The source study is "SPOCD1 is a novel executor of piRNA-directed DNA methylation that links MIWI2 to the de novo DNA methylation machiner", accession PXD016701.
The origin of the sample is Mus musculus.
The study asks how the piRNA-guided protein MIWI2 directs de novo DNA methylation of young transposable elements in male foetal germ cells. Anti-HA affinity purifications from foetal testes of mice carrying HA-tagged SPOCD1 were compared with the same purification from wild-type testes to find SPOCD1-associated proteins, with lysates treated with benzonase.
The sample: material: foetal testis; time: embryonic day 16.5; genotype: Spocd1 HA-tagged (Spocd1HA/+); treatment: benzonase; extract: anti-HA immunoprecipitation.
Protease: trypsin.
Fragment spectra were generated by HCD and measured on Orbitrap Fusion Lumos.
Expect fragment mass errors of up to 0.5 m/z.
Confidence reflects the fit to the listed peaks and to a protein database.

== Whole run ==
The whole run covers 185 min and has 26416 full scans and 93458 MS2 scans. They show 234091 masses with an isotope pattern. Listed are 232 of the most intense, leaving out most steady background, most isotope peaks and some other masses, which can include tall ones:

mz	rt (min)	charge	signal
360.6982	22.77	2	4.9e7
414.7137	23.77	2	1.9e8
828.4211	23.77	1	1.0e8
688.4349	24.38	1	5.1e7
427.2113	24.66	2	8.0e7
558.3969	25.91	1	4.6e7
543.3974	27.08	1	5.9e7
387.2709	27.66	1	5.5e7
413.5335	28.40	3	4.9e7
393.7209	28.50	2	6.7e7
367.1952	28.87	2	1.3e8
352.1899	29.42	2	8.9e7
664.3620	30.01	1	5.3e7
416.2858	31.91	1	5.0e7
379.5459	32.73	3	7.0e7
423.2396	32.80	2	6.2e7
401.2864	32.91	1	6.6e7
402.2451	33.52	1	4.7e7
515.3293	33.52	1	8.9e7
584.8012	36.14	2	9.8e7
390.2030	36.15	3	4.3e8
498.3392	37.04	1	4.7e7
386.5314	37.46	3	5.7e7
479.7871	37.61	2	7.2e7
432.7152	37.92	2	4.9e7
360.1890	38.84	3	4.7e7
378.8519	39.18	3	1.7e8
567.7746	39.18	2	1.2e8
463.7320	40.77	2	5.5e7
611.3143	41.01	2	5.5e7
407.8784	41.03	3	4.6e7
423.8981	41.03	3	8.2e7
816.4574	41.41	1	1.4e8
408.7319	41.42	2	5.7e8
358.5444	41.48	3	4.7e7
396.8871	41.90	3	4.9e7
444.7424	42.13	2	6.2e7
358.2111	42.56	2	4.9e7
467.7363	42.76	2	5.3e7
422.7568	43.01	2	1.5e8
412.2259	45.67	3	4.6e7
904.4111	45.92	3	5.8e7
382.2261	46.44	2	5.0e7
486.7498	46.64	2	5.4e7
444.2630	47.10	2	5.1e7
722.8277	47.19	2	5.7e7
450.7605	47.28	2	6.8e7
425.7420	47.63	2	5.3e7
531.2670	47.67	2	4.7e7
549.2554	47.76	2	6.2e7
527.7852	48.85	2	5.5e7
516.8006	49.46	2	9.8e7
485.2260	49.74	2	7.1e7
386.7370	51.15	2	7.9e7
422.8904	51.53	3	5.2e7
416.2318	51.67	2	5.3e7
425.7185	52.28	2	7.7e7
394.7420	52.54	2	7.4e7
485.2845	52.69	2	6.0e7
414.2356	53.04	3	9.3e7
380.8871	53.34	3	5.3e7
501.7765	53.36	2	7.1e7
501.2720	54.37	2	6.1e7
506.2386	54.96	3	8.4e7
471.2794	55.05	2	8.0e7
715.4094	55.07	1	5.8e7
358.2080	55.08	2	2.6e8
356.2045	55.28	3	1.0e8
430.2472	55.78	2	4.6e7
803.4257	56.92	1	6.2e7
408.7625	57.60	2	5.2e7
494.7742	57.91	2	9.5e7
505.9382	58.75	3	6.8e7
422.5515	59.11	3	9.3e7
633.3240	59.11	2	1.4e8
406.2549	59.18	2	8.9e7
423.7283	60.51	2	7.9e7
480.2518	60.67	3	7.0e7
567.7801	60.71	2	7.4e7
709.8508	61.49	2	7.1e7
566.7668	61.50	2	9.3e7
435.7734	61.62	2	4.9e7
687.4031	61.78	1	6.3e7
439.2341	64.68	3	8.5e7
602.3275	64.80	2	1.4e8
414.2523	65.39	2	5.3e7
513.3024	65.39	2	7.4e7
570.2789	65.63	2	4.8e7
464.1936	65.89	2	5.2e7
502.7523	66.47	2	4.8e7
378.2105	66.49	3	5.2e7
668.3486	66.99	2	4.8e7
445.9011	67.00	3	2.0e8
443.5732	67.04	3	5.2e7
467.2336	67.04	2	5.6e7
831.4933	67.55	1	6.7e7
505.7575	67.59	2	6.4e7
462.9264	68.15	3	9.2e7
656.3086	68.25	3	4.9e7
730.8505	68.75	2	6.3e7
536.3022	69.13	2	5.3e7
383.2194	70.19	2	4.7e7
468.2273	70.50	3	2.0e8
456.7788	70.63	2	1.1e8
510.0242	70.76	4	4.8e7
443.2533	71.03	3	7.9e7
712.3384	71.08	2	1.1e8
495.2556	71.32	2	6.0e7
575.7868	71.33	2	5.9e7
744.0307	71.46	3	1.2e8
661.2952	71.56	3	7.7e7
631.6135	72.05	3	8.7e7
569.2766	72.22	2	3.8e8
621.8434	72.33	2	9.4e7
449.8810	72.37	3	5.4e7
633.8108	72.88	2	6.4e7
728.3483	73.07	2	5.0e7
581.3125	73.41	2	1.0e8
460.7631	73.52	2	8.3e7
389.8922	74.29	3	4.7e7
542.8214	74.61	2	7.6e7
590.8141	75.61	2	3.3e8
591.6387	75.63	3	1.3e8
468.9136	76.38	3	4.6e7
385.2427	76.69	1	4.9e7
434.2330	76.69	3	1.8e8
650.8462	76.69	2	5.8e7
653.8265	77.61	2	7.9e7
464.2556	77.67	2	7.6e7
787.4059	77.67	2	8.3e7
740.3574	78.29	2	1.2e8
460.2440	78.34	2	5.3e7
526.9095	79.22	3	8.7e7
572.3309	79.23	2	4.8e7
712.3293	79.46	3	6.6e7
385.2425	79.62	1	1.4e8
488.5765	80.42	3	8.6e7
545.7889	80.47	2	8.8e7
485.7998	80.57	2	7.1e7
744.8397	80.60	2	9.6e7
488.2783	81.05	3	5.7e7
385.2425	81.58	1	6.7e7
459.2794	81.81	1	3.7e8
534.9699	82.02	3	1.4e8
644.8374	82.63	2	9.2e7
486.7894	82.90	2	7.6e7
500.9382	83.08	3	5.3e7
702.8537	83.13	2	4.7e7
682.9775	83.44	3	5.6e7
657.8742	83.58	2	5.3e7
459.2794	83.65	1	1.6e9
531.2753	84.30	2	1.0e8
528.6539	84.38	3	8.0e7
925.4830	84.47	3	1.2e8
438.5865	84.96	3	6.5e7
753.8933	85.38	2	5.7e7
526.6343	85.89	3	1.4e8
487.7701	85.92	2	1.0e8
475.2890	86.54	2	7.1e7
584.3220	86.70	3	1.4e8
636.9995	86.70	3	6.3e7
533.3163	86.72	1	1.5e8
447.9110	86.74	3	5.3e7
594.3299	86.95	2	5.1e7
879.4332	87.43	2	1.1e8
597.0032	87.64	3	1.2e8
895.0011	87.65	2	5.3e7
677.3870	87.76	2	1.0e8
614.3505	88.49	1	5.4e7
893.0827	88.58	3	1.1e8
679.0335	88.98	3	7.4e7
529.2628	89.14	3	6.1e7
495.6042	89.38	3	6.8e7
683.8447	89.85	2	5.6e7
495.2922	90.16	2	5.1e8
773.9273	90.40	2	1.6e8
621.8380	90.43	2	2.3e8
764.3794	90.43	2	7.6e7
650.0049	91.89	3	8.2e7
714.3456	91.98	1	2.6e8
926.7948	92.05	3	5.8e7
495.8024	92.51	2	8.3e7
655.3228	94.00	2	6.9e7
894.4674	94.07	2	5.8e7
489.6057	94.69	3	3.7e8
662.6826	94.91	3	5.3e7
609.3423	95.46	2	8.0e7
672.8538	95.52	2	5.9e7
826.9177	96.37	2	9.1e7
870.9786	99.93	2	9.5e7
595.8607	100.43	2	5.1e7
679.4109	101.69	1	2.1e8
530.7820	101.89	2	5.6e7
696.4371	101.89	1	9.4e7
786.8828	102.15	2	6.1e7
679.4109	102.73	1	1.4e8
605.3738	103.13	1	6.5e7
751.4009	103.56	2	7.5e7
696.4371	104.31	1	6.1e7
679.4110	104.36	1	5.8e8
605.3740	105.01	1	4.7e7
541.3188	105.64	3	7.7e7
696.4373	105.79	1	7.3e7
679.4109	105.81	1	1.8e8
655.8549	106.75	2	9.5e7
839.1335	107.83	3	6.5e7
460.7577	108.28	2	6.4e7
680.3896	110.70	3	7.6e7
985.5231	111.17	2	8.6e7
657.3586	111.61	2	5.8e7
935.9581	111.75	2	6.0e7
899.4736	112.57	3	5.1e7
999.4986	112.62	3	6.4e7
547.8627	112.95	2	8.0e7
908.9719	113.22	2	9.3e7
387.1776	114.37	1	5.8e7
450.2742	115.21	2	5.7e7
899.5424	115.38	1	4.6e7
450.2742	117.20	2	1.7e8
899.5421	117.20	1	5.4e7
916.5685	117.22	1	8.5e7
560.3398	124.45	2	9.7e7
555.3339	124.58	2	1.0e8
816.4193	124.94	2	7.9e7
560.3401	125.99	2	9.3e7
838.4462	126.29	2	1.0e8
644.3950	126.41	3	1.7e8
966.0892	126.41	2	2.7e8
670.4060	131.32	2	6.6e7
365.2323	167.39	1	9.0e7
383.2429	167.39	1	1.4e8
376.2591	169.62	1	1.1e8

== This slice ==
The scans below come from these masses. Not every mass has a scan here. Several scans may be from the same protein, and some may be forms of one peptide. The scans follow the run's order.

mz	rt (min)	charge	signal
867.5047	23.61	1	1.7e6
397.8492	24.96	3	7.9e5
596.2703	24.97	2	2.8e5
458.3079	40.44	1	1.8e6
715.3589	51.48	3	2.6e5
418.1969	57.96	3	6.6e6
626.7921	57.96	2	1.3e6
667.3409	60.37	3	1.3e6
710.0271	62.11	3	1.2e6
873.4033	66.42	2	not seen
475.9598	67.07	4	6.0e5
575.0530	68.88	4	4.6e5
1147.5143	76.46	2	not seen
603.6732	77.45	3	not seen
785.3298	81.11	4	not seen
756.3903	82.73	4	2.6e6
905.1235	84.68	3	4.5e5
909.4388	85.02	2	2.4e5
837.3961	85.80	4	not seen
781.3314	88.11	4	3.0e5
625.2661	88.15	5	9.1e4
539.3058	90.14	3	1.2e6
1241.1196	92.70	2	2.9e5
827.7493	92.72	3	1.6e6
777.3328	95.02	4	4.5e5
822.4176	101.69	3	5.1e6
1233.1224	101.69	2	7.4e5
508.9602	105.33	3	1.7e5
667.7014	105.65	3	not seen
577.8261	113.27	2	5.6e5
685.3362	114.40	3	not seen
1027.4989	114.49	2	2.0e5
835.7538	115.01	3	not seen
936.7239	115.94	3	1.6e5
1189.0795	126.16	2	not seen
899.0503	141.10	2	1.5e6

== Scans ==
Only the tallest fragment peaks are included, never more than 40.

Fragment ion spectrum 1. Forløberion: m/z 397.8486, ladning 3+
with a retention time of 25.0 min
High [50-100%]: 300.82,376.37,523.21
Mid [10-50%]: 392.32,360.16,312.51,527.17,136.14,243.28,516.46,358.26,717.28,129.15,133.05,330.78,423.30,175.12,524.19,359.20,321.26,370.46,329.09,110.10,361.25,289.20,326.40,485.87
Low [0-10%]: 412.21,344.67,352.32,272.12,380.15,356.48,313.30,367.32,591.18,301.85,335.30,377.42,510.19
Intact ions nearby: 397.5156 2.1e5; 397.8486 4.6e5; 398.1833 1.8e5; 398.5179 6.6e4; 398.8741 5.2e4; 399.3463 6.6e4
Peak annotations:
| m/z | ion |
|---|---|
| 110.10 | immonium H |
| 133.05 | a1 |
| 136.14 | immonium Y |
| 175.12 | y1 |
| 272.12 | y2-NH3 |
| 289.20 | y2 |
| 329.09 | b3-H2O |
| 330.78 | y5++ |
| 335.30 | b6++ |
| 344.67 | y9+++ |
| 360.16 | y3 |
| 361.25 | y3 isotope |
| 423.30 | y7++ |
| 516.46 | y9++ |
| 523.21 | y4 |
| 524.19 | y4 isotope |
| 717.28 | y6 |
Candidate: C(cam)GEKGHYANR [very high]
From: Cleavage and polyadenylation specificity factor subunit 4 (Cpsf4, E0CXT7)

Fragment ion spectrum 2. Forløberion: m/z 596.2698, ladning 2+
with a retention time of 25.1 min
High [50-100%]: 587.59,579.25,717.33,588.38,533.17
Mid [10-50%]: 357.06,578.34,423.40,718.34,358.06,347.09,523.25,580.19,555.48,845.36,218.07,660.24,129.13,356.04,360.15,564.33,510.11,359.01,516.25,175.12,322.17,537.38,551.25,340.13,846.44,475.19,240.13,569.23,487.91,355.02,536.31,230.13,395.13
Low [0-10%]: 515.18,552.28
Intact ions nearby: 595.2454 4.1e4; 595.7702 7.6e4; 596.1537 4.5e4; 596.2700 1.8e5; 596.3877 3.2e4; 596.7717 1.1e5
Same neutral mass as scan 1, at another charge and at about the same time. Recurring here: that scan's y1, y3, y4, y6, y7++ and y9++.
Peak annotations:
| m/z | ion |
|---|---|
| 175.12 | y1 |
| 218.07 | b2 |
| 347.09 | b3 |
| 360.15 | y3 |
| 423.40 | y7++ |
| 475.19 | b4 |
| 487.91 | y8++ |
| 515.18 | b5-NH3 |
| 516.25 | y9++ |
| 523.25 | y4 |
| 587.59 | prec-H2O++ |
| 660.24 | y5 |
| 717.33 | y6 |
| 718.34 | y6 isotope |
| 845.36 | y7 |
| 846.44 | y7 isotope |
Candidate: C(cam)GEKGHYANR [very high]
From: Cleavage and polyadenylation specificity factor subunit 4 (Cpsf4, E0CXT7)

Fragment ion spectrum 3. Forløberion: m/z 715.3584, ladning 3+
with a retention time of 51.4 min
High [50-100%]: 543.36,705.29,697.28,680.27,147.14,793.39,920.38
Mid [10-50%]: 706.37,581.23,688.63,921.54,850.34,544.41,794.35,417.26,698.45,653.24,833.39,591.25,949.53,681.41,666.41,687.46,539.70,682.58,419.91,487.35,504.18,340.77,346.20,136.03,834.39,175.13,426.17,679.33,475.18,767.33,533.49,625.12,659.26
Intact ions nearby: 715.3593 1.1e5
Peak annotations:
| m/z | ion |
|---|---|
| 175.13 | y1 |
| 340.77 | b6++ |
| 346.20 | y3 |
| 417.26 | y4 |
| 426.17 | b8++ |
| 475.18 | b9++ |
| 504.18 | y5 |
| 539.70 | b10-H2O++ |
| 581.23 | b5 |
| 591.25 | y6 |
| 680.27 | b6 |
| 681.41 | b6 isotope |
| 705.29 | y7 |
| 793.39 | b7 |
| 794.35 | b7 isotope |
| 833.39 | y8 |
| 834.39 | y8 isotope |
| 850.34 | b8 |
| 920.38 | y9 |
| 921.54 | y9 isotope |
| 949.53 | b9 |
Candidate: QRAPQVIGVM(ox)QSQNSSAGNR [very high]
From: Cleavage and polyadenylation specificity factor subunit 4 (Cpsf4, E0CXT7)

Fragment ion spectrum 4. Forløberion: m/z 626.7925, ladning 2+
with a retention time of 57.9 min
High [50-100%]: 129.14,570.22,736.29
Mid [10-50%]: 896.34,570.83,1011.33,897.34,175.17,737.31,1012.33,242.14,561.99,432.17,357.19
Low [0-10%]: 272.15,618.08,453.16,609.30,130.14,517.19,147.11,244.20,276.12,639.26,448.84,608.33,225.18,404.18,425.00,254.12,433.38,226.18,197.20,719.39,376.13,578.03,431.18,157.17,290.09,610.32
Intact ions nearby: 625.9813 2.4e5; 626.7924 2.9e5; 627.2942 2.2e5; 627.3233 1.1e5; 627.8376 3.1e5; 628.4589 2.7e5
Peak annotations:
| m/z | ion |
|---|---|
| 157.17 | y1-H2O |
| 175.17 | y1 |
| 225.18 | b2-NH3 |
| 242.14 | b2 |
| 272.15 | y2-H2O |
| 290.09 | y2 |
| 357.19 | b3 |
| 448.84 | y6++ |
| 453.16 | y3 |
| 517.19 | b4 |
| 570.22 | y8++ |
| 639.26 | y4 |
| 736.29 | y5 |
| 737.31 | y5 isotope |
| 896.34 | y6 |
| 897.34 | y6 isotope |
| 1011.33 | y7 |
| 1012.33 | y7 isotope |
Candidate: IKDC(cam)PWYDR [very high]
From: Cleavage and polyadenylation specificity factor subunit 4 (Cpsf4, E0CXT7)

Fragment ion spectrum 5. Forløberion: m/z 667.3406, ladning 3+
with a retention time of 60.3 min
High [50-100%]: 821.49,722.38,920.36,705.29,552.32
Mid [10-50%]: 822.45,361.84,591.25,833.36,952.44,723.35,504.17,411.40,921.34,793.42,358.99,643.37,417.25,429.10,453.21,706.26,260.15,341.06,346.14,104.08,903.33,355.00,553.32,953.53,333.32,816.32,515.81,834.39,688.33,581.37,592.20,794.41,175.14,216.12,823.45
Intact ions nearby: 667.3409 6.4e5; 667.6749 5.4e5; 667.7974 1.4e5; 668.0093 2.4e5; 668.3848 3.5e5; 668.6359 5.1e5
Relative to scan 3, the neutral mass is about 144.05 Da lighter. Shared peaks include that scan's y1, y3, y4, y5, y6, y7, y8 and y9.
Peak annotations:
| m/z | ion |
|---|---|
| 104.08 | immonium M |
| 175.14 | y1 |
| 333.32 | b6++ |
| 346.14 | y3 |
| 361.84 | b7++ |
| 411.40 | b8++ |
| 417.25 | y4 |
| 453.21 | b4 |
| 504.17 | y5 |
| 515.81 | y10-H2O++ |
| 552.32 | b5 |
| 553.32 | b5 isotope |
| 581.37 | y11-H2O++ |
| 591.25 | y6 |
| 592.20 | y6 isotope |
| 688.33 | y7-NH3 |
| 705.29 | y7 |
| 706.26 | y7 isotope |
| 722.38 | b7 |
| 723.35 | b7 isotope |
| 793.42 | a8 |
| 816.32 | y8-NH3 |
| 821.49 | b8 |
| 822.45 | b8 isotope |
| 833.36 | y8 |
| 834.39 | y8 isotope |
| 903.33 | y9-NH3 |
| 920.36 | y9 |
| 921.34 | y9 isotope |
| 952.44 | b9 |
| 953.53 | b9 isotope |
Candidate: RAPQVIGVMQSQNSSAGNR [very high]
From: Cleavage and polyadenylation specificity factor subunit 4 (Cpsf4, E0CXT7)

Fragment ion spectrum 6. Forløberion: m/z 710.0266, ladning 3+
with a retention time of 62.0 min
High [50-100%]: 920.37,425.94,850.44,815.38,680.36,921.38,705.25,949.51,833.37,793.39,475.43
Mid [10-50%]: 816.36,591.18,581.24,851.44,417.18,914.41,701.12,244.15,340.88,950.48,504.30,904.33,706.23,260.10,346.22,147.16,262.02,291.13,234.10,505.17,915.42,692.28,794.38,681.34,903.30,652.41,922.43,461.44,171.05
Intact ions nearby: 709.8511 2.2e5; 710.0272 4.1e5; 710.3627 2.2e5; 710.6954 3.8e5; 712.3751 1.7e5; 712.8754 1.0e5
Against scan 3, this peptide measures about 16.00 Da lighter. Shared peaks include that scan's b9++, y3, y4, y5, y6, y7, y8 and y9.
Peak annotations:
| m/z | ion |
|---|---|
| 291.13 | b5++ |
| 340.88 | b6++ |
| 346.22 | y3 |
| 417.18 | y4 |
| 425.94 | b8++ |
| 475.43 | b9++ |
| 504.30 | y5 |
| 581.24 | b5 |
| 591.18 | y6 |
| 652.41 | a6 |
| 680.36 | b6 |
| 681.34 | b6 isotope |
| 705.25 | y7 |
| 706.23 | y7 isotope |
| 793.39 | b7 |
| 794.38 | b7 isotope |
| 833.37 | y8 |
| 850.44 | b8 |
| 851.44 | b8 isotope |
| 903.30 | y9-NH3 |
| 920.37 | y9 |
| 921.38 | y9 isotope |
| 949.51 | b9 |
| 950.48 | b9 isotope |
Candidate: QRAPQVIGVMQSQNSSAGNR [very high]
From: Cleavage and polyadenylation specificity factor subunit 4 (Cpsf4, E0CXT7)

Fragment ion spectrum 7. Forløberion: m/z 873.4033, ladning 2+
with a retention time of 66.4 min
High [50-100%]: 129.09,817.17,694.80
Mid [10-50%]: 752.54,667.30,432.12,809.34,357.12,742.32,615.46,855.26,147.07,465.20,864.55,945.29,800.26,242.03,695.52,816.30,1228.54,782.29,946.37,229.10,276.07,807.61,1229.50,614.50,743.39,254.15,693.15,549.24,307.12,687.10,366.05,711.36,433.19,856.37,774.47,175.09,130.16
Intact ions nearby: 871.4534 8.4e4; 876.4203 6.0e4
Peak annotations:
| m/z | ion |
|---|---|
| 129.09 | y1-H2O |
| 147.07 | y1 |
| 242.03 | b2 |
| 307.12 | y2 |
| 357.12 | b3 |
| 667.30 | y5 |
| 694.80 | y10++ |
| 752.54 | y11++ |
| 782.29 | y6 |
| 800.26 | b6 |
| 816.30 | y12++ |
| 945.29 | y7 |
| 1228.54 | y9 |
| 1229.50 | y9 isotope |
Candidate: IKDC(cam)PWYDRGFC(cam)K with an M+1 precursor [very high]
From: Cleavage and polyadenylation specificity factor subunit 4 (Cpsf4, E0CXT7)

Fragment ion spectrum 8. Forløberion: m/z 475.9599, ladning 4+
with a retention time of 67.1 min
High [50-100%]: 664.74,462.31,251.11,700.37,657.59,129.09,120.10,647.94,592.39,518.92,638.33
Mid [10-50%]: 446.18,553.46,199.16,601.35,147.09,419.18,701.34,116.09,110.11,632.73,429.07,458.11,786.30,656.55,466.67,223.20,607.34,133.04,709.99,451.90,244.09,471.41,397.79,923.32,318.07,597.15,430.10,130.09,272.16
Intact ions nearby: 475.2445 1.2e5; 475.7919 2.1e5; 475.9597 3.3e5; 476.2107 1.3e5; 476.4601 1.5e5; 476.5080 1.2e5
Peak annotations:
| m/z | ion |
|---|---|
| 110.11 | immonium H |
| 120.10 | immonium F |
| 129.09 | y1-H2O |
| 147.09 | y1 |
| 429.07 | b4 |
| 462.31 | y7++ |
| 471.41 | prec-H2O++++ |
| 518.92 | y8++ |
| 592.39 | y9++ |
| 786.30 | y6 |
| 923.32 | y7 |
Candidate: KGDQC(cam)EFLHEYDMTK [very high]
From: Cleavage and polyadenylation specificity factor subunit 4 (Cpsf4, E0CXT7)

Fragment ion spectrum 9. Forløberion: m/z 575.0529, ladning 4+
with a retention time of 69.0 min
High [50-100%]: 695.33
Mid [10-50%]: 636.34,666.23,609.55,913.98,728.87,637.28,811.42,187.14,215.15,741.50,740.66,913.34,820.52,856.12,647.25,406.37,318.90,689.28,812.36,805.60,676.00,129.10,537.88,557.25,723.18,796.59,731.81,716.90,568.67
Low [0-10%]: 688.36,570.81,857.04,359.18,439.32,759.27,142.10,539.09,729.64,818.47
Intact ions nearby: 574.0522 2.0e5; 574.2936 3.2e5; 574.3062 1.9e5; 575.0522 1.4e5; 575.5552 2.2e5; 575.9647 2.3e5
Peak annotations:
| m/z | ion |
|---|---|
| 187.14 | a2 |
| 215.15 | b2 |
| 359.18 | y3 or b4 |
| 406.37 | y7++ |
| 570.81 | prec-H2O++++ |
| 609.55 | y16+++ or b17+++ |
| 647.25 | y17+++ or b18+++ |
| 666.23 | y18+++ |
| 676.00 | y12++ |
| 695.33 | y19+++ |
| 728.87 | y20+++ |
| 740.66 | y13++ |
| 811.42 | y7 |
| 812.36 | y7 isotope |
| 818.47 | b8 |
| 820.52 | y14++ |
| 856.12 | y15++ |
| 913.34 | y16++ or b17++ |
Candidate: LTSGIDAC(cam)EAKKPDPNQLALR [very high]
From: Serine/threonine-protein kinase 31 (Stk31, Q99MW1)

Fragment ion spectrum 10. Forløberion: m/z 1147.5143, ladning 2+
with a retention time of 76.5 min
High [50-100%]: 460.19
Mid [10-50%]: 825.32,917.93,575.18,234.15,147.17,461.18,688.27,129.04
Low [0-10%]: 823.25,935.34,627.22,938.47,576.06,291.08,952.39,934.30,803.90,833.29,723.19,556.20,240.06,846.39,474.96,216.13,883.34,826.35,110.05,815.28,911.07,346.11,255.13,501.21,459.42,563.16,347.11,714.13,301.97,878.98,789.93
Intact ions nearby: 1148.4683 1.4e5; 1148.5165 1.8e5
Peak annotations:
| m/z | ion |
|---|---|
| 110.05 | immonium H |
| 129.04 | y1-H2O |
| 147.17 | y1 |
| 216.13 | y2-H2O |
| 234.15 | y2 |
| 346.11 | y3-NH3 |
| 460.19 | y4 |
| 461.18 | y4 isotope |
| 563.16 | b5-H2O |
| 575.18 | y5 |
| 576.06 | y5 isotope |
| 688.27 | y6 |
| 823.25 | b7 |
| 825.32 | y7 |
| 826.35 | y7 isotope |
| 917.93 | b15++ |
| 934.30 | b8-H2O |
| 935.34 | b8-NH3 |
| 938.47 | y8 |
| 952.39 | b8 |
Candidate: FGEC(cam)SNKEC(cam)PFLHIDPESK [very high]
From: Cleavage and polyadenylation specificity factor subunit 4 (Cpsf4, E0CXT7)

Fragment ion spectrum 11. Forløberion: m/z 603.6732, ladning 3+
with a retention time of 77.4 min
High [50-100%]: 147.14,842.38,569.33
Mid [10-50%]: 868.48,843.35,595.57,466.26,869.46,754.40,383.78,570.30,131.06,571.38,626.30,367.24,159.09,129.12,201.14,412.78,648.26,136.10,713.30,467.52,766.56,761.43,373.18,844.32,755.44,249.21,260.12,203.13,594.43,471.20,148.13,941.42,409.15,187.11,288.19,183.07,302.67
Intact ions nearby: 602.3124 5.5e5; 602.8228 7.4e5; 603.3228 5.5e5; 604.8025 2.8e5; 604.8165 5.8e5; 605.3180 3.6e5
Peak annotations:
| m/z | ion |
|---|---|
| 129.12 | a1 or y1-H2O |
| 147.14 | y1 |
| 187.11 | y3++ |
| 260.12 | y2 |
| 367.24 | b3 |
| 373.18 | y3 |
| 466.26 | b4 |
| 471.20 | b8++ |
| 569.33 | y5 |
| 570.30 | y5 isotope |
| 626.30 | b5 |
| 713.30 | b6 |
| 754.40 | y7 |
| 755.44 | y7 isotope |
| 766.56 | b14-H2O++ |
| 842.38 | b7 |
| 843.35 | b7 isotope |
| 868.48 | y8 |
| 869.46 | y8 isotope |
| 941.42 | b8 |
Candidate: RPLVC(cam)SEVNGQPVLLK [very high]
From: Serine/threonine-protein kinase 31 (Stk31, Q99MW1)

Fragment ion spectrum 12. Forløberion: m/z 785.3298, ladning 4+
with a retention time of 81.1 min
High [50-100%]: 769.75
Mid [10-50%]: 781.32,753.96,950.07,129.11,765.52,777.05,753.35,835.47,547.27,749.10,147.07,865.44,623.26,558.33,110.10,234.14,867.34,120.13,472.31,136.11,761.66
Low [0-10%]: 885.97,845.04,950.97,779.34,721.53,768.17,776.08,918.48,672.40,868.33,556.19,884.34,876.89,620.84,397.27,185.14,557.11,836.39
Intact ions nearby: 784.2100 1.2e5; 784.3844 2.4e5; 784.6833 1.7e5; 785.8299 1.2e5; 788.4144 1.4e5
Peak annotations:
| m/z | ion |
|---|---|
| 110.10 | immonium H |
| 120.13 | immonium F |
| 129.11 | y1-H2O |
| 136.11 | immonium Y |
| 147.07 | y1 |
| 234.14 | y2 |
| 397.27 | y3 |
| 547.27 | y8++ |
| 558.33 | b9++ |
| 620.84 | y9++ |
| 761.66 | b12++ |
| 835.47 | b13++ |
| 865.44 | b7 |
| 867.34 | y6 |
| 876.89 | b14-H2O++ |
| 885.97 | b14++ |
| 950.07 | b15++ |
Candidate: KGDQC(cam)EFLHEYDM(ox)TKM(ox)PEC(cam)YFYSK [very high]
From: Cleavage and polyadenylation specificity factor subunit 4 (Cpsf4, E0CXT7)

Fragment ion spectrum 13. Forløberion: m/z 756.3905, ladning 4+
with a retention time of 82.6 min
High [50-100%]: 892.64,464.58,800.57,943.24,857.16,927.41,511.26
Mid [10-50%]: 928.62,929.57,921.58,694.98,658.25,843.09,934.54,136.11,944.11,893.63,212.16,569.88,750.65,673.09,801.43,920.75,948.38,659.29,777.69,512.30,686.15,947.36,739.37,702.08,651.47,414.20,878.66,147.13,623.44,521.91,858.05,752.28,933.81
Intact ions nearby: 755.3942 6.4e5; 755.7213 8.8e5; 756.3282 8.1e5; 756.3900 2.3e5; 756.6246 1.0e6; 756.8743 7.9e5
Peak annotations: none
Candidate: unidentified

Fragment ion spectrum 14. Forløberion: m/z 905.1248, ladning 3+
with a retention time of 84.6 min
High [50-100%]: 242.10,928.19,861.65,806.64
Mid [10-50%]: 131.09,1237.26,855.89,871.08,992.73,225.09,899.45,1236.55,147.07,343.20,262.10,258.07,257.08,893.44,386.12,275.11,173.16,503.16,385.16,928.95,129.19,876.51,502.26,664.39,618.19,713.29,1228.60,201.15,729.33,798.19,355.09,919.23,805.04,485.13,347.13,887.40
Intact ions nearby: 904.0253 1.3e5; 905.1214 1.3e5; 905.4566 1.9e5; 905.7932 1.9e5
Peak annotations:
| m/z | ion |
|---|---|
| 147.07 | y1 |
| 225.09 | b2-NH3 |
| 242.10 | b2 |
| 257.08 | y2-H2O |
| 258.07 | y2-NH3 |
| 275.11 | y2 |
| 343.20 | b3 |
| 385.16 | y3-H2O |
| 386.12 | y3-NH3 |
| 485.13 | b4-H2O |
| 502.26 | y4 |
| 503.16 | b4 |
| 664.39 | y11++ |
| 713.29 | b6-NH3 |
| 806.64 | y14++ |
| 871.08 | y15++ |
| 899.45 | prec-H2O+++ |
| 928.19 | y16++ |
| 992.73 | y17++ |
| 1236.55 | y21++ |
Candidate: IQTC(cam)LNENEGNILIAERNEVQQK [very high]
From: Serine/threonine-protein kinase 31 (Stk31, Q99MW1)

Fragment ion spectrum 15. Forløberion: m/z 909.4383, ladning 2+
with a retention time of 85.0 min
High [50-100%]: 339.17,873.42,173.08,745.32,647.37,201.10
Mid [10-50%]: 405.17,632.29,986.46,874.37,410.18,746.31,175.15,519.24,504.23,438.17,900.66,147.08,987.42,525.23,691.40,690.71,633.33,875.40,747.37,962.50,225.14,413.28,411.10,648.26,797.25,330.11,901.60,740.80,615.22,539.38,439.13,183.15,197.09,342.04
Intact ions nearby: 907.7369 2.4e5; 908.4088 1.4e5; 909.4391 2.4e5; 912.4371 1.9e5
Peak annotations:
| m/z | ion |
|---|---|
| 175.15 | y1 |
| 197.09 | a2 |
| 225.14 | b2 |
| 339.17 | b3 |
| 410.18 | a4 |
| 438.17 | b4 |
| 519.24 | y4 |
| 525.23 | b5 |
| 539.38 | y9++ |
| 647.37 | y5 |
| 648.26 | y5 isotope |
| 690.71 | y12++ |
| 740.80 | y13++ |
| 875.40 | y7 |
| 900.66 | prec-H2O++ |
| 962.50 | y8 |
Candidate: (pyro)-QINVSTDDSEVKAC(cam)LR [very high]
From: U4/U6 small nuclear ribonucleoprotein Prp4 (Prpf4, Q9DAW6)

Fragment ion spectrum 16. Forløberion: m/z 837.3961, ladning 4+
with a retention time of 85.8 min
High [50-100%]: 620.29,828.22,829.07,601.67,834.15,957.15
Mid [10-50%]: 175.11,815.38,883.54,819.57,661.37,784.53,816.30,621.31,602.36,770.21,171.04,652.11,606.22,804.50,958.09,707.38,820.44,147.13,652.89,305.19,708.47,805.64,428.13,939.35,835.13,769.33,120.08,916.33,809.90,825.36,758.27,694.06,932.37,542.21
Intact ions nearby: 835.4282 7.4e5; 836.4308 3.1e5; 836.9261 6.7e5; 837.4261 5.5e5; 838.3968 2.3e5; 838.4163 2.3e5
Peak annotations:
| m/z | ion |
|---|---|
| 120.08 | immonium F |
| 147.13 | y1 |
| 602.36 | b6-H2O |
| 606.22 | y5 |
| 620.29 | b6 |
| 621.31 | b6 isotope |
| 661.37 | b12++ |
| 707.38 | y6 |
| 784.53 | y14++ |
| 804.50 | b8 |
| 834.15 | y15++ |
| 883.54 | y16++ |
| 932.37 | b9 |
| 939.35 | y8 |
| 957.15 | y17++ |
Candidate: HPVTGQPSQDNC(cam)IFVVNDQTVATMTSEDKK [high]
From: Pleckstrin homology domain containing, family A member 5 (Plekha5, E9Q6H8)

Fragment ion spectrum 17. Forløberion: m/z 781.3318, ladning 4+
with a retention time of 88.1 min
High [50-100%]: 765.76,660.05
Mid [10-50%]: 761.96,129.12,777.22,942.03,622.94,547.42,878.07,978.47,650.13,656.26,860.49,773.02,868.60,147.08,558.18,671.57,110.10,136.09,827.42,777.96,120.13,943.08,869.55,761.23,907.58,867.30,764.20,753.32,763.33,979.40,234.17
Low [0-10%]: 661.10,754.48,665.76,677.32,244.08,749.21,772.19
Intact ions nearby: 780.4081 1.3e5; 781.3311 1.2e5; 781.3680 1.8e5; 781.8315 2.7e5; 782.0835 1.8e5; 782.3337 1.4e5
Relative to scan 12, this peptide measures about 15.99 Da lighter. Recurring here: that scan's b9++, b12++, y1, y2, y6 and y8++. Shifted by that mass, divided by the ion's charge: that scan's b13++ to 827.42, b14++ to 878.07, b15++ to 942.03.
Peak annotations:
| m/z | ion |
|---|---|
| 110.10 | immonium H |
| 120.13 | immonium F |
| 129.12 | y1-H2O |
| 136.09 | immonium Y |
| 147.08 | y1 |
| 234.17 | y2 |
| 547.42 | y8++ |
| 558.18 | b9++ |
| 622.94 | b10++ |
| 761.96 | b12++ |
| 777.22 | prec-H2O++++ |
| 827.42 | b13++ |
| 860.49 | b20+++ |
| 867.30 | y6 |
| 878.07 | b14++ |
| 942.03 | b15++ |
| 978.47 | b8 |
| 979.40 | b8 isotope |
Candidate: KGDQC(cam)EFLHEYDMTKM(ox)PEC(cam)YFYSK [high]; else KGDQC(cam)EFLHEYDM(ox)TKMPEC(cam)YFYSK [very low]
From: Cleavage and polyadenylation specificity factor subunit 4 (Cpsf4, E0CXT7)

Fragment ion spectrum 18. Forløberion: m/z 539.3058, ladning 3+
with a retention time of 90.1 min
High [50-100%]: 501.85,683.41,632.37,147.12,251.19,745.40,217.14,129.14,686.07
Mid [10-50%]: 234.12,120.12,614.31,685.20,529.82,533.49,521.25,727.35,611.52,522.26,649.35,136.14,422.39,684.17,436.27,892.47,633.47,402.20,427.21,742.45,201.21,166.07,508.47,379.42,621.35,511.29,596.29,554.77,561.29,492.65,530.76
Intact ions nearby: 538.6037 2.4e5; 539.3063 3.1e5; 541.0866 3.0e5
Peak annotations:
| m/z | ion |
|---|---|
| 120.12 | immonium F |
| 129.14 | y1-H2O |
| 147.12 | y1 |
| 234.12 | y2 |
| 251.19 | b2 |
| 427.21 | b7-H2O++ or y11+++ |
| 436.27 | b7++ |
| 492.65 | b8++ |
| 501.85 | y13+++ or y9-H2O++ |
| 511.29 | y9++ |
| 533.49 | prec-H2O+++ |
| 561.29 | y5 |
| 596.29 | b5 |
| 632.37 | y6 |
| 633.47 | y6 isotope |
| 683.41 | y12++ |
| 745.40 | y7 |
| 892.47 | y8 |
Candidate: IHSEEKFIATLLSK [very high]
From: Serine/threonine-protein kinase 31 (Stk31, Q99MW1)

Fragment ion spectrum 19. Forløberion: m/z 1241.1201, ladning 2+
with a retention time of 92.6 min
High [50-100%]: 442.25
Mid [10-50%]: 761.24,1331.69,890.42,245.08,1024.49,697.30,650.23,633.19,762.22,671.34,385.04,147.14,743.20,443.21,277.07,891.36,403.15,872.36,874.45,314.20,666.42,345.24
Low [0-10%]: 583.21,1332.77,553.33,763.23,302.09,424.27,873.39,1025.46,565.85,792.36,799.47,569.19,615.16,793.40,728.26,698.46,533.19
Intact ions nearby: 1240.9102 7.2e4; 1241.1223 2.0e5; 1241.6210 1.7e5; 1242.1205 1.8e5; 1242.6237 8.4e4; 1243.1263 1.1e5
Peak annotations:
| m/z | ion |
|---|---|
| 147.14 | y1 |
| 277.07 | b2 |
| 345.24 | y3 |
| 424.27 | y4-H2O |
| 442.25 | y4 |
| 443.21 | y4 isotope |
| 553.33 | y5-NH3 |
| 666.42 | y12++ |
| 671.34 | y6 |
| 792.36 | b7 |
| 799.47 | y7 |
| 1024.49 | y9 |
| 1025.46 | y9 isotope |
| 1331.69 | y12 |
| 1332.77 | y12 isotope |
Candidate: FELPM(ox)GTTEQPPLPQQTQPPTK [high]
From: Cleavage and polyadenylation specificity factor subunit 4 (Cpsf4, E0CXT7)

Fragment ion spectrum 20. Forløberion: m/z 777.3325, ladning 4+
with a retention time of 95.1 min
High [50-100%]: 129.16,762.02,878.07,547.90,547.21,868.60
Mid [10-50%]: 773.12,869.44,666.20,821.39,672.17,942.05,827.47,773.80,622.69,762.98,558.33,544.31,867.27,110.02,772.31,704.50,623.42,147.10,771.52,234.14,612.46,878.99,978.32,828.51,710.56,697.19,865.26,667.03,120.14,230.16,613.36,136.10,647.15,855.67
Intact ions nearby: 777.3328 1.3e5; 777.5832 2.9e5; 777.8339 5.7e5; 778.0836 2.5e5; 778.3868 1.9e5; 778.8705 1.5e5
Against scan 17, this peptide measures about 16.00 Da lighter. Shared peaks include scan 17's b12++, b13++, b14++, b15++, y1, y2, y6 and y8++.
Peak annotations:
| m/z | ion |
|---|---|
| 110.02 | immonium H |
| 120.14 | immonium F |
| 129.16 | y1-H2O |
| 136.10 | immonium Y |
| 147.10 | y1 |
| 234.14 | y2 |
| 544.31 | y4 |
| 547.21 | y8++ |
| 558.33 | b9++ |
| 672.17 | b16+++ |
| 710.56 | y16+++ |
| 762.02 | b12++ |
| 773.12 | prec-H2O++++ |
| 827.47 | b13++ |
| 865.26 | b7 |
| 867.27 | y6 |
| 878.07 | b14++ |
| 942.05 | b15++ |
| 978.32 | b8 or y7-H2O |
Candidate: KGDQC(cam)EFLHEYDMTKMPEC(cam)YFYSK [very high]
From: Cleavage and polyadenylation specificity factor subunit 4 (Cpsf4, E0CXT7)

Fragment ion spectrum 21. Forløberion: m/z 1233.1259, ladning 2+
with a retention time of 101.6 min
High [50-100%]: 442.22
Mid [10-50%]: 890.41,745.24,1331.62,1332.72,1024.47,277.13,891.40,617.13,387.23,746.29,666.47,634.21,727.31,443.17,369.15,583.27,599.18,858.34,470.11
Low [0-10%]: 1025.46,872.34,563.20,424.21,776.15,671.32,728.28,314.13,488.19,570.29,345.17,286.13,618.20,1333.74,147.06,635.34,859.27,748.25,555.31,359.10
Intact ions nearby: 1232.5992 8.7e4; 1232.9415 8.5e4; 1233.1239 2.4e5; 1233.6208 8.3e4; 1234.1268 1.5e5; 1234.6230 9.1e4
Relative to scan 19, this peptide measures about 15.99 Da lighter. The peaks in common include scan 19's b2, y1, y3, y4, y6, y9, y12 and y12++. Moved by the same mass: that scan's b7 to 776.15.
Peak annotations:
| m/z | ion |
|---|---|
| 147.06 | y1 |
| 277.13 | b2 |
| 345.17 | y3 |
| 424.21 | y4-H2O |
| 442.22 | y4 |
| 443.17 | y4 isotope |
| 570.29 | y5 |
| 666.47 | y12++ |
| 671.32 | y6 |
| 748.25 | a7 |
| 776.15 | b7 |
| 1024.47 | y9 |
| 1025.46 | y9 isotope |
| 1331.62 | y12 |
| 1332.72 | y12 isotope |
Candidate: FELPMGTTEQPPLPQQTQPPTK [high]
From: Cleavage and polyadenylation specificity factor subunit 4 (Cpsf4, E0CXT7)

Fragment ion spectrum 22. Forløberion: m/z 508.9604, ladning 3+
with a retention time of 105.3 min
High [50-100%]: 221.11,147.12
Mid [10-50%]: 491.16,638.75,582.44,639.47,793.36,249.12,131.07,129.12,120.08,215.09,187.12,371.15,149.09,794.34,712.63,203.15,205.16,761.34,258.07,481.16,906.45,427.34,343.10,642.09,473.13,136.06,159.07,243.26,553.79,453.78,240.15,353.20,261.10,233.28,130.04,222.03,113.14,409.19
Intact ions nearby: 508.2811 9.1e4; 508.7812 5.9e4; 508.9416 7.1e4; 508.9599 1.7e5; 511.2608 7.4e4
Peak annotations:
| m/z | ion |
|---|---|
| 120.08 | immonium F |
| 129.12 | y1-H2O |
| 147.12 | y1 |
| 221.11 | a2 |
| 249.12 | b2 |
| 371.15 | y3-H2O |
| 453.78 | y7++ |
| 553.79 | y9++ |
| 582.44 | y10++ |
| 638.75 | y11++ |
| 712.63 | y12++ |
| 793.36 | y6 |
| 794.34 | y6 isotope |
| 906.45 | y7 |
Candidate: TFLGSLIFEKEIK [very high]
From: Serine/threonine-protein kinase 31 (Stk31, Q99MW1)

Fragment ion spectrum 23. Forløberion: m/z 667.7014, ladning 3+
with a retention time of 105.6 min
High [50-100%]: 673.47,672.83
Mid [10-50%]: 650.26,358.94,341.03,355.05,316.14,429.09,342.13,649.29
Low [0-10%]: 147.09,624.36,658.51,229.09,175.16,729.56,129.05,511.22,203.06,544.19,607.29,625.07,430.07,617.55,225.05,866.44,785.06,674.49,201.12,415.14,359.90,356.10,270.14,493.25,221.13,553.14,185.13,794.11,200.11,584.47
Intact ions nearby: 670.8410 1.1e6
Peak annotations:
| m/z | ion |
|---|---|
| 129.05 | y1-H2O |
| 147.09 | y1 |
| 175.16 | a2 |
| 185.13 | b2-H2O |
| 203.06 | b2 |
| 316.14 | b3 |
| 415.14 | b4 |
| 511.22 | y9++ |
| 544.19 | b5 |
| 624.36 | y11++ |
| 672.83 | y12++ |
| 729.56 | y13++ |
| 785.06 | y14-H2O++ |
| 794.11 | y14++ |
Candidate: SDIVEIPPELQFSSIAKK [high]
From: Serine/threonine-protein kinase 31 (Stk31, Q99MW1)

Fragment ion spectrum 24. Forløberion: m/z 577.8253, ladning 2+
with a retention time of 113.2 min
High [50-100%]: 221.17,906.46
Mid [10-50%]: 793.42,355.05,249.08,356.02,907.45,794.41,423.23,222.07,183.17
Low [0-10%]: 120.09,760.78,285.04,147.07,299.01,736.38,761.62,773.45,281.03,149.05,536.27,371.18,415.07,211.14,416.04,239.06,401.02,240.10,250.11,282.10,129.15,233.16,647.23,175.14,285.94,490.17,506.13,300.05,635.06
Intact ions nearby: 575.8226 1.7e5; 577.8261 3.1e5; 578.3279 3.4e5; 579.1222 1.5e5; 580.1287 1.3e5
Relative to scan 22, this peptide measures about 370.22 Da lighter. The peaks in common include that scan's b2 and y1. Moved by the same mass: that scan's y6 to 423.23 (y3 here), y7 to 536.27 (y4 here).
Peak annotations:
| m/z | ion |
|---|---|
| 120.09 | immonium F |
| 129.15 | y1-H2O |
| 147.07 | y1 |
| 221.17 | a2 |
| 249.08 | b2 |
| 423.23 | y3 |
| 506.13 | b5 |
| 536.27 | y4 |
| 736.38 | y6 |
| 793.42 | y7 |
| 794.41 | y7 isotope |
| 906.46 | y8 |
| 907.45 | y8 isotope |
Candidate: TFLGSLIFEK [very high]
From: Serine/threonine-protein kinase 31 (Stk31, Q99MW1)

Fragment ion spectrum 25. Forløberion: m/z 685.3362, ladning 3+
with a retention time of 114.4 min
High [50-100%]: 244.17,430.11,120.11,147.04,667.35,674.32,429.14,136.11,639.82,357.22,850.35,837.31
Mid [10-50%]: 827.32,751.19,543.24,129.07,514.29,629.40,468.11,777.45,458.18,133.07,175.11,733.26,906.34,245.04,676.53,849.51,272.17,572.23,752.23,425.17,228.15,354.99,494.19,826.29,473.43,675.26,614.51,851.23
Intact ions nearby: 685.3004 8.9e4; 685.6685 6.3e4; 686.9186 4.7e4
Peak annotations:
| m/z | ion |
|---|---|
| 120.11 | immonium F |
| 129.07 | y1-H2O |
| 147.04 | y1 or a2 |
| 175.11 | b2 |
| 244.17 | y2 |
| 357.22 | y3 |
| 473.43 | b9-H2O++ |
| 494.19 | b5 |
| 733.26 | b7-H2O |
| 751.19 | b7 |
| 777.45 | y6 |
| 849.51 | b15++ |
| 850.35 | b8 |
| 851.23 | b8 isotope |
| 906.34 | y7 or b16++ |
Candidate: SSM(ox)TAEQVLNAEC(cam)FLLPK [very high]
From: Serine/threonine-protein kinase 31 (Stk31, Q99MW1)

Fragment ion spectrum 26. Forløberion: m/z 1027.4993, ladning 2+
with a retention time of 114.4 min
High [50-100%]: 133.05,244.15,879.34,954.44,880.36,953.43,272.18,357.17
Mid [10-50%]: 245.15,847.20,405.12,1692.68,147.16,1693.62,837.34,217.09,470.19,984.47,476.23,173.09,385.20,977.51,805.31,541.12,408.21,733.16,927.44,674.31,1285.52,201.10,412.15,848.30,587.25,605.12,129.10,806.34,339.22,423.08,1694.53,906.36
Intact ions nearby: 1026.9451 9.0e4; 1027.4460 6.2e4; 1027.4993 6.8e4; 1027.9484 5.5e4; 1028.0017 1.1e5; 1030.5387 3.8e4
Peak annotations:
| m/z | ion |
|---|---|
| 129.10 | y1-H2O |
| 147.16 | y1 or a2 |
| 244.15 | y2 |
| 339.22 | y3-H2O |
| 357.17 | y3 |
| 405.12 | b4-H2O |
| 423.08 | b4 |
| 470.19 | y4 |
| 476.23 | b5-H2O |
| 605.12 | b6-H2O |
| 733.16 | b7-H2O |
| 906.36 | y7 |
| 977.51 | y8 |
| 984.47 | y17++ |
Candidate: SSM(ox)TAEQVLNAEC(cam)FLLPK [high]
From: Serine/threonine-protein kinase 31 (Stk31, Q99MW1)

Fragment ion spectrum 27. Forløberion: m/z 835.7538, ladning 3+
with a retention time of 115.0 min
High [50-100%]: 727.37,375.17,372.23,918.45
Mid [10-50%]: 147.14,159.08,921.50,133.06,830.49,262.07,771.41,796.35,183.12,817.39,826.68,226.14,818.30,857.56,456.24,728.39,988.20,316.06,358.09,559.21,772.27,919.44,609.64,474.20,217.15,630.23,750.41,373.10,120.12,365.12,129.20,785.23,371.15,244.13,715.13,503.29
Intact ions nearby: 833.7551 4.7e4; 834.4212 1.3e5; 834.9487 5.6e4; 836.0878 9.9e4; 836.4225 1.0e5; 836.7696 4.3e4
Peak annotations:
| m/z | ion |
|---|---|
| 120.12 | immonium F |
| 147.14 | y1 |
| 244.13 | y4++ |
| 372.23 | y3 |
| 373.10 | y3 isotope |
| 503.29 | a5 |
| 609.64 | y11++ |
| 630.23 | y17+++ |
| 750.41 | y14++ |
| 771.41 | y7 |
| 830.49 | y15++ |
| 918.45 | y8 |
| 919.44 | y8 isotope |
| 988.20 | y18++ |
Candidate: IGC(cam)SLSEVC(cam)PLANSVFGNLDPKK [high]
From: Serine/threonine-protein kinase 31 (Stk31, Q99MW1)

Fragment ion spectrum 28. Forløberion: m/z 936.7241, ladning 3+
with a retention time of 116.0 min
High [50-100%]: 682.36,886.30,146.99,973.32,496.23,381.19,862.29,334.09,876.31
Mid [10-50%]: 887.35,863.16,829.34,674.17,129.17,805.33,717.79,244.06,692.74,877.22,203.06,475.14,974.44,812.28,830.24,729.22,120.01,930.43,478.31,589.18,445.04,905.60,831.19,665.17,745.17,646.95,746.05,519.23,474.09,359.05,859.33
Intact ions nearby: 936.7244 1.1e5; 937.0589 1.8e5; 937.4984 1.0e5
Peak annotations:
| m/z | ion |
|---|---|
| 120.01 | immonium F |
| 146.99 | y1 |
| 334.09 | b3 |
| 381.19 | y3 |
| 496.23 | y4 |
| 519.23 | b5 |
| 665.17 | y5-NH3 |
| 682.36 | y5 |
| 745.17 | b7-H2O |
| 829.34 | y6 |
| 859.33 | b8-NH3 |
| 876.31 | b8 |
| 886.30 | y7 |
| 887.35 | y7 isotope |
| 973.32 | y8 |
| 974.44 | y8 isotope |
Candidate: ADM(ox)ANEDLLSDGTNENESGFWDSFK [high]
From: UDP-glucose:glycoprotein glucosyltransferase 1 (Uggt1, Q6P5E4)

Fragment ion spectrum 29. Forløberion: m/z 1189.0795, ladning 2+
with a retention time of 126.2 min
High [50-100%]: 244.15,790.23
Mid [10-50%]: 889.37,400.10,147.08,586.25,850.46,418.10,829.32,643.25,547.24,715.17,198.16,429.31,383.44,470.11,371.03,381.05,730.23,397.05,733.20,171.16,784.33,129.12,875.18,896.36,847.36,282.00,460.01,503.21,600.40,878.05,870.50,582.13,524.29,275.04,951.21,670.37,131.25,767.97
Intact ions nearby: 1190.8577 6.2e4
Against scan 27, the neutral mass is about 128.10 Da lighter. Shared peaks include that scan's y1. Shifted by that mass: scan 27's y3 to 244.15 (y2 here), y7 to 643.25 (y6 here), y8 to 790.23 (y7 here).
Peak annotations:
| m/z | ion |
|---|---|
| 129.12 | y1-H2O |
| 147.08 | y1 |
| 171.16 | b2 |
| 244.15 | y2 |
| 400.10 | b4-H2O |
| 418.10 | b4 |
| 503.21 | a5 |
| 586.25 | y5 |
| 643.25 | y6 |
| 790.23 | y7 |
| 889.37 | y8 |
Candidate: IGC(cam)SLSEVC(cam)PLANSVFGNLDPK [high]
From: Serine/threonine-protein kinase 31 (Stk31, Q99MW1)

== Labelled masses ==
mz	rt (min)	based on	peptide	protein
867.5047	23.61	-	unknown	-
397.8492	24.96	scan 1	C(cam)GEKGHYANR	Cpsf4
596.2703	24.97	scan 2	C(cam)GEKGHYANR	Cpsf4
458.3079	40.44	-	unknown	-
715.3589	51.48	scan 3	QRAPQVIGVM(ox)QSQNSSAGNR	Cpsf4
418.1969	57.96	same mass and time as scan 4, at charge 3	IKDC(cam)PWYDR	Cpsf4
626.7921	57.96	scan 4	IKDC(cam)PWYDR	Cpsf4
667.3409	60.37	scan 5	RAPQVIGVMQSQNSSAGNR	Cpsf4
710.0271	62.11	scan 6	QRAPQVIGVMQSQNSSAGNR	Cpsf4
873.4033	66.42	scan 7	IKDC(cam)PWYDRGFC(cam)K with an M+1 precursor	Cpsf4
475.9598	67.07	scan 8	KGDQC(cam)EFLHEYDMTK	Cpsf4
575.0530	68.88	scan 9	LTSGIDAC(cam)EAKKPDPNQLALR	Stk31
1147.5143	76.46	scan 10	FGEC(cam)SNKEC(cam)PFLHIDPESK	Cpsf4
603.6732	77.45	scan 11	RPLVC(cam)SEVNGQPVLLK	Stk31
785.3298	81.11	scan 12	KGDQC(cam)EFLHEYDM(ox)TKM(ox)PEC(cam)YFYSK	Cpsf4
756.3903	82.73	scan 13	unknown	-
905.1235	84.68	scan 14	IQTC(cam)LNENEGNILIAERNEVQQK	Stk31
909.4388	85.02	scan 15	(pyro)-QINVSTDDSEVKAC(cam)LR	Prpf4
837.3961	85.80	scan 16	HPVTGQPSQDNC(cam)IFVVNDQTVATMTSEDKK	Plekha5
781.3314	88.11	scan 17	KGDQC(cam)EFLHEYDMTKM(ox)PEC(cam)YFYSK (site uncertain)	Cpsf4
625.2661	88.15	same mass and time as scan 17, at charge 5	KGDQC(cam)EFLHEYDMTKM(ox)PEC(cam)YFYSK (site uncertain)	Cpsf4
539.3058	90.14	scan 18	IHSEEKFIATLLSK	Stk31
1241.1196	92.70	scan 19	FELPM(ox)GTTEQPPLPQQTQPPTK	Cpsf4
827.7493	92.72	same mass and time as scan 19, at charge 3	FELPM(ox)GTTEQPPLPQQTQPPTK	Cpsf4
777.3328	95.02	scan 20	KGDQC(cam)EFLHEYDMTKMPEC(cam)YFYSK	Cpsf4
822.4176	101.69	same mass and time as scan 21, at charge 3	FELPMGTTEQPPLPQQTQPPTK	Cpsf4
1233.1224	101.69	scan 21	FELPMGTTEQPPLPQQTQPPTK	Cpsf4
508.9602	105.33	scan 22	TFLGSLIFEKEIK	Stk31
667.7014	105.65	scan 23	SDIVEIPPELQFSSIAKK	Stk31
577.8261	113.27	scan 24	TFLGSLIFEK	Stk31
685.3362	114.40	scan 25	SSM(ox)TAEQVLNAEC(cam)FLLPK	Stk31
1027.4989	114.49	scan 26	SSM(ox)TAEQVLNAEC(cam)FLLPK	Stk31
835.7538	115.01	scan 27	IGC(cam)SLSEVC(cam)PLANSVFGNLDPKK	Stk31
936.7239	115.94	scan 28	ADM(ox)ANEDLLSDGTNENESGFWDSFK	Uggt1
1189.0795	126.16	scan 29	IGC(cam)SLSEVC(cam)PLANSVFGNLDPK	Stk31
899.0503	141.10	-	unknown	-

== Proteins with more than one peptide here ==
- Scans 1, 2, 3, 4, 5, 6, 7, 8, 10, 12, 17, 19, 20 and 21: 9 peptides of Cleavage and polyadenylation specificity factor subunit 4 (Cpsf4, E0CXT7). These scans cover residues 78-133, 169-190, 216-235 and 248-257 of its 269 residues.
- Scans 9, 11, 14, 18, 22, 23, 24, 25, 26, 27 and 29: 10 peptides of Serine/threonine-protein kinase 31 (Stk31, Q99MW1). These scans cover residues 61-83, 125-142, 164-176, 214-234, 425-447, 593-606, 744-759 and 960-977 of its 1018 residues.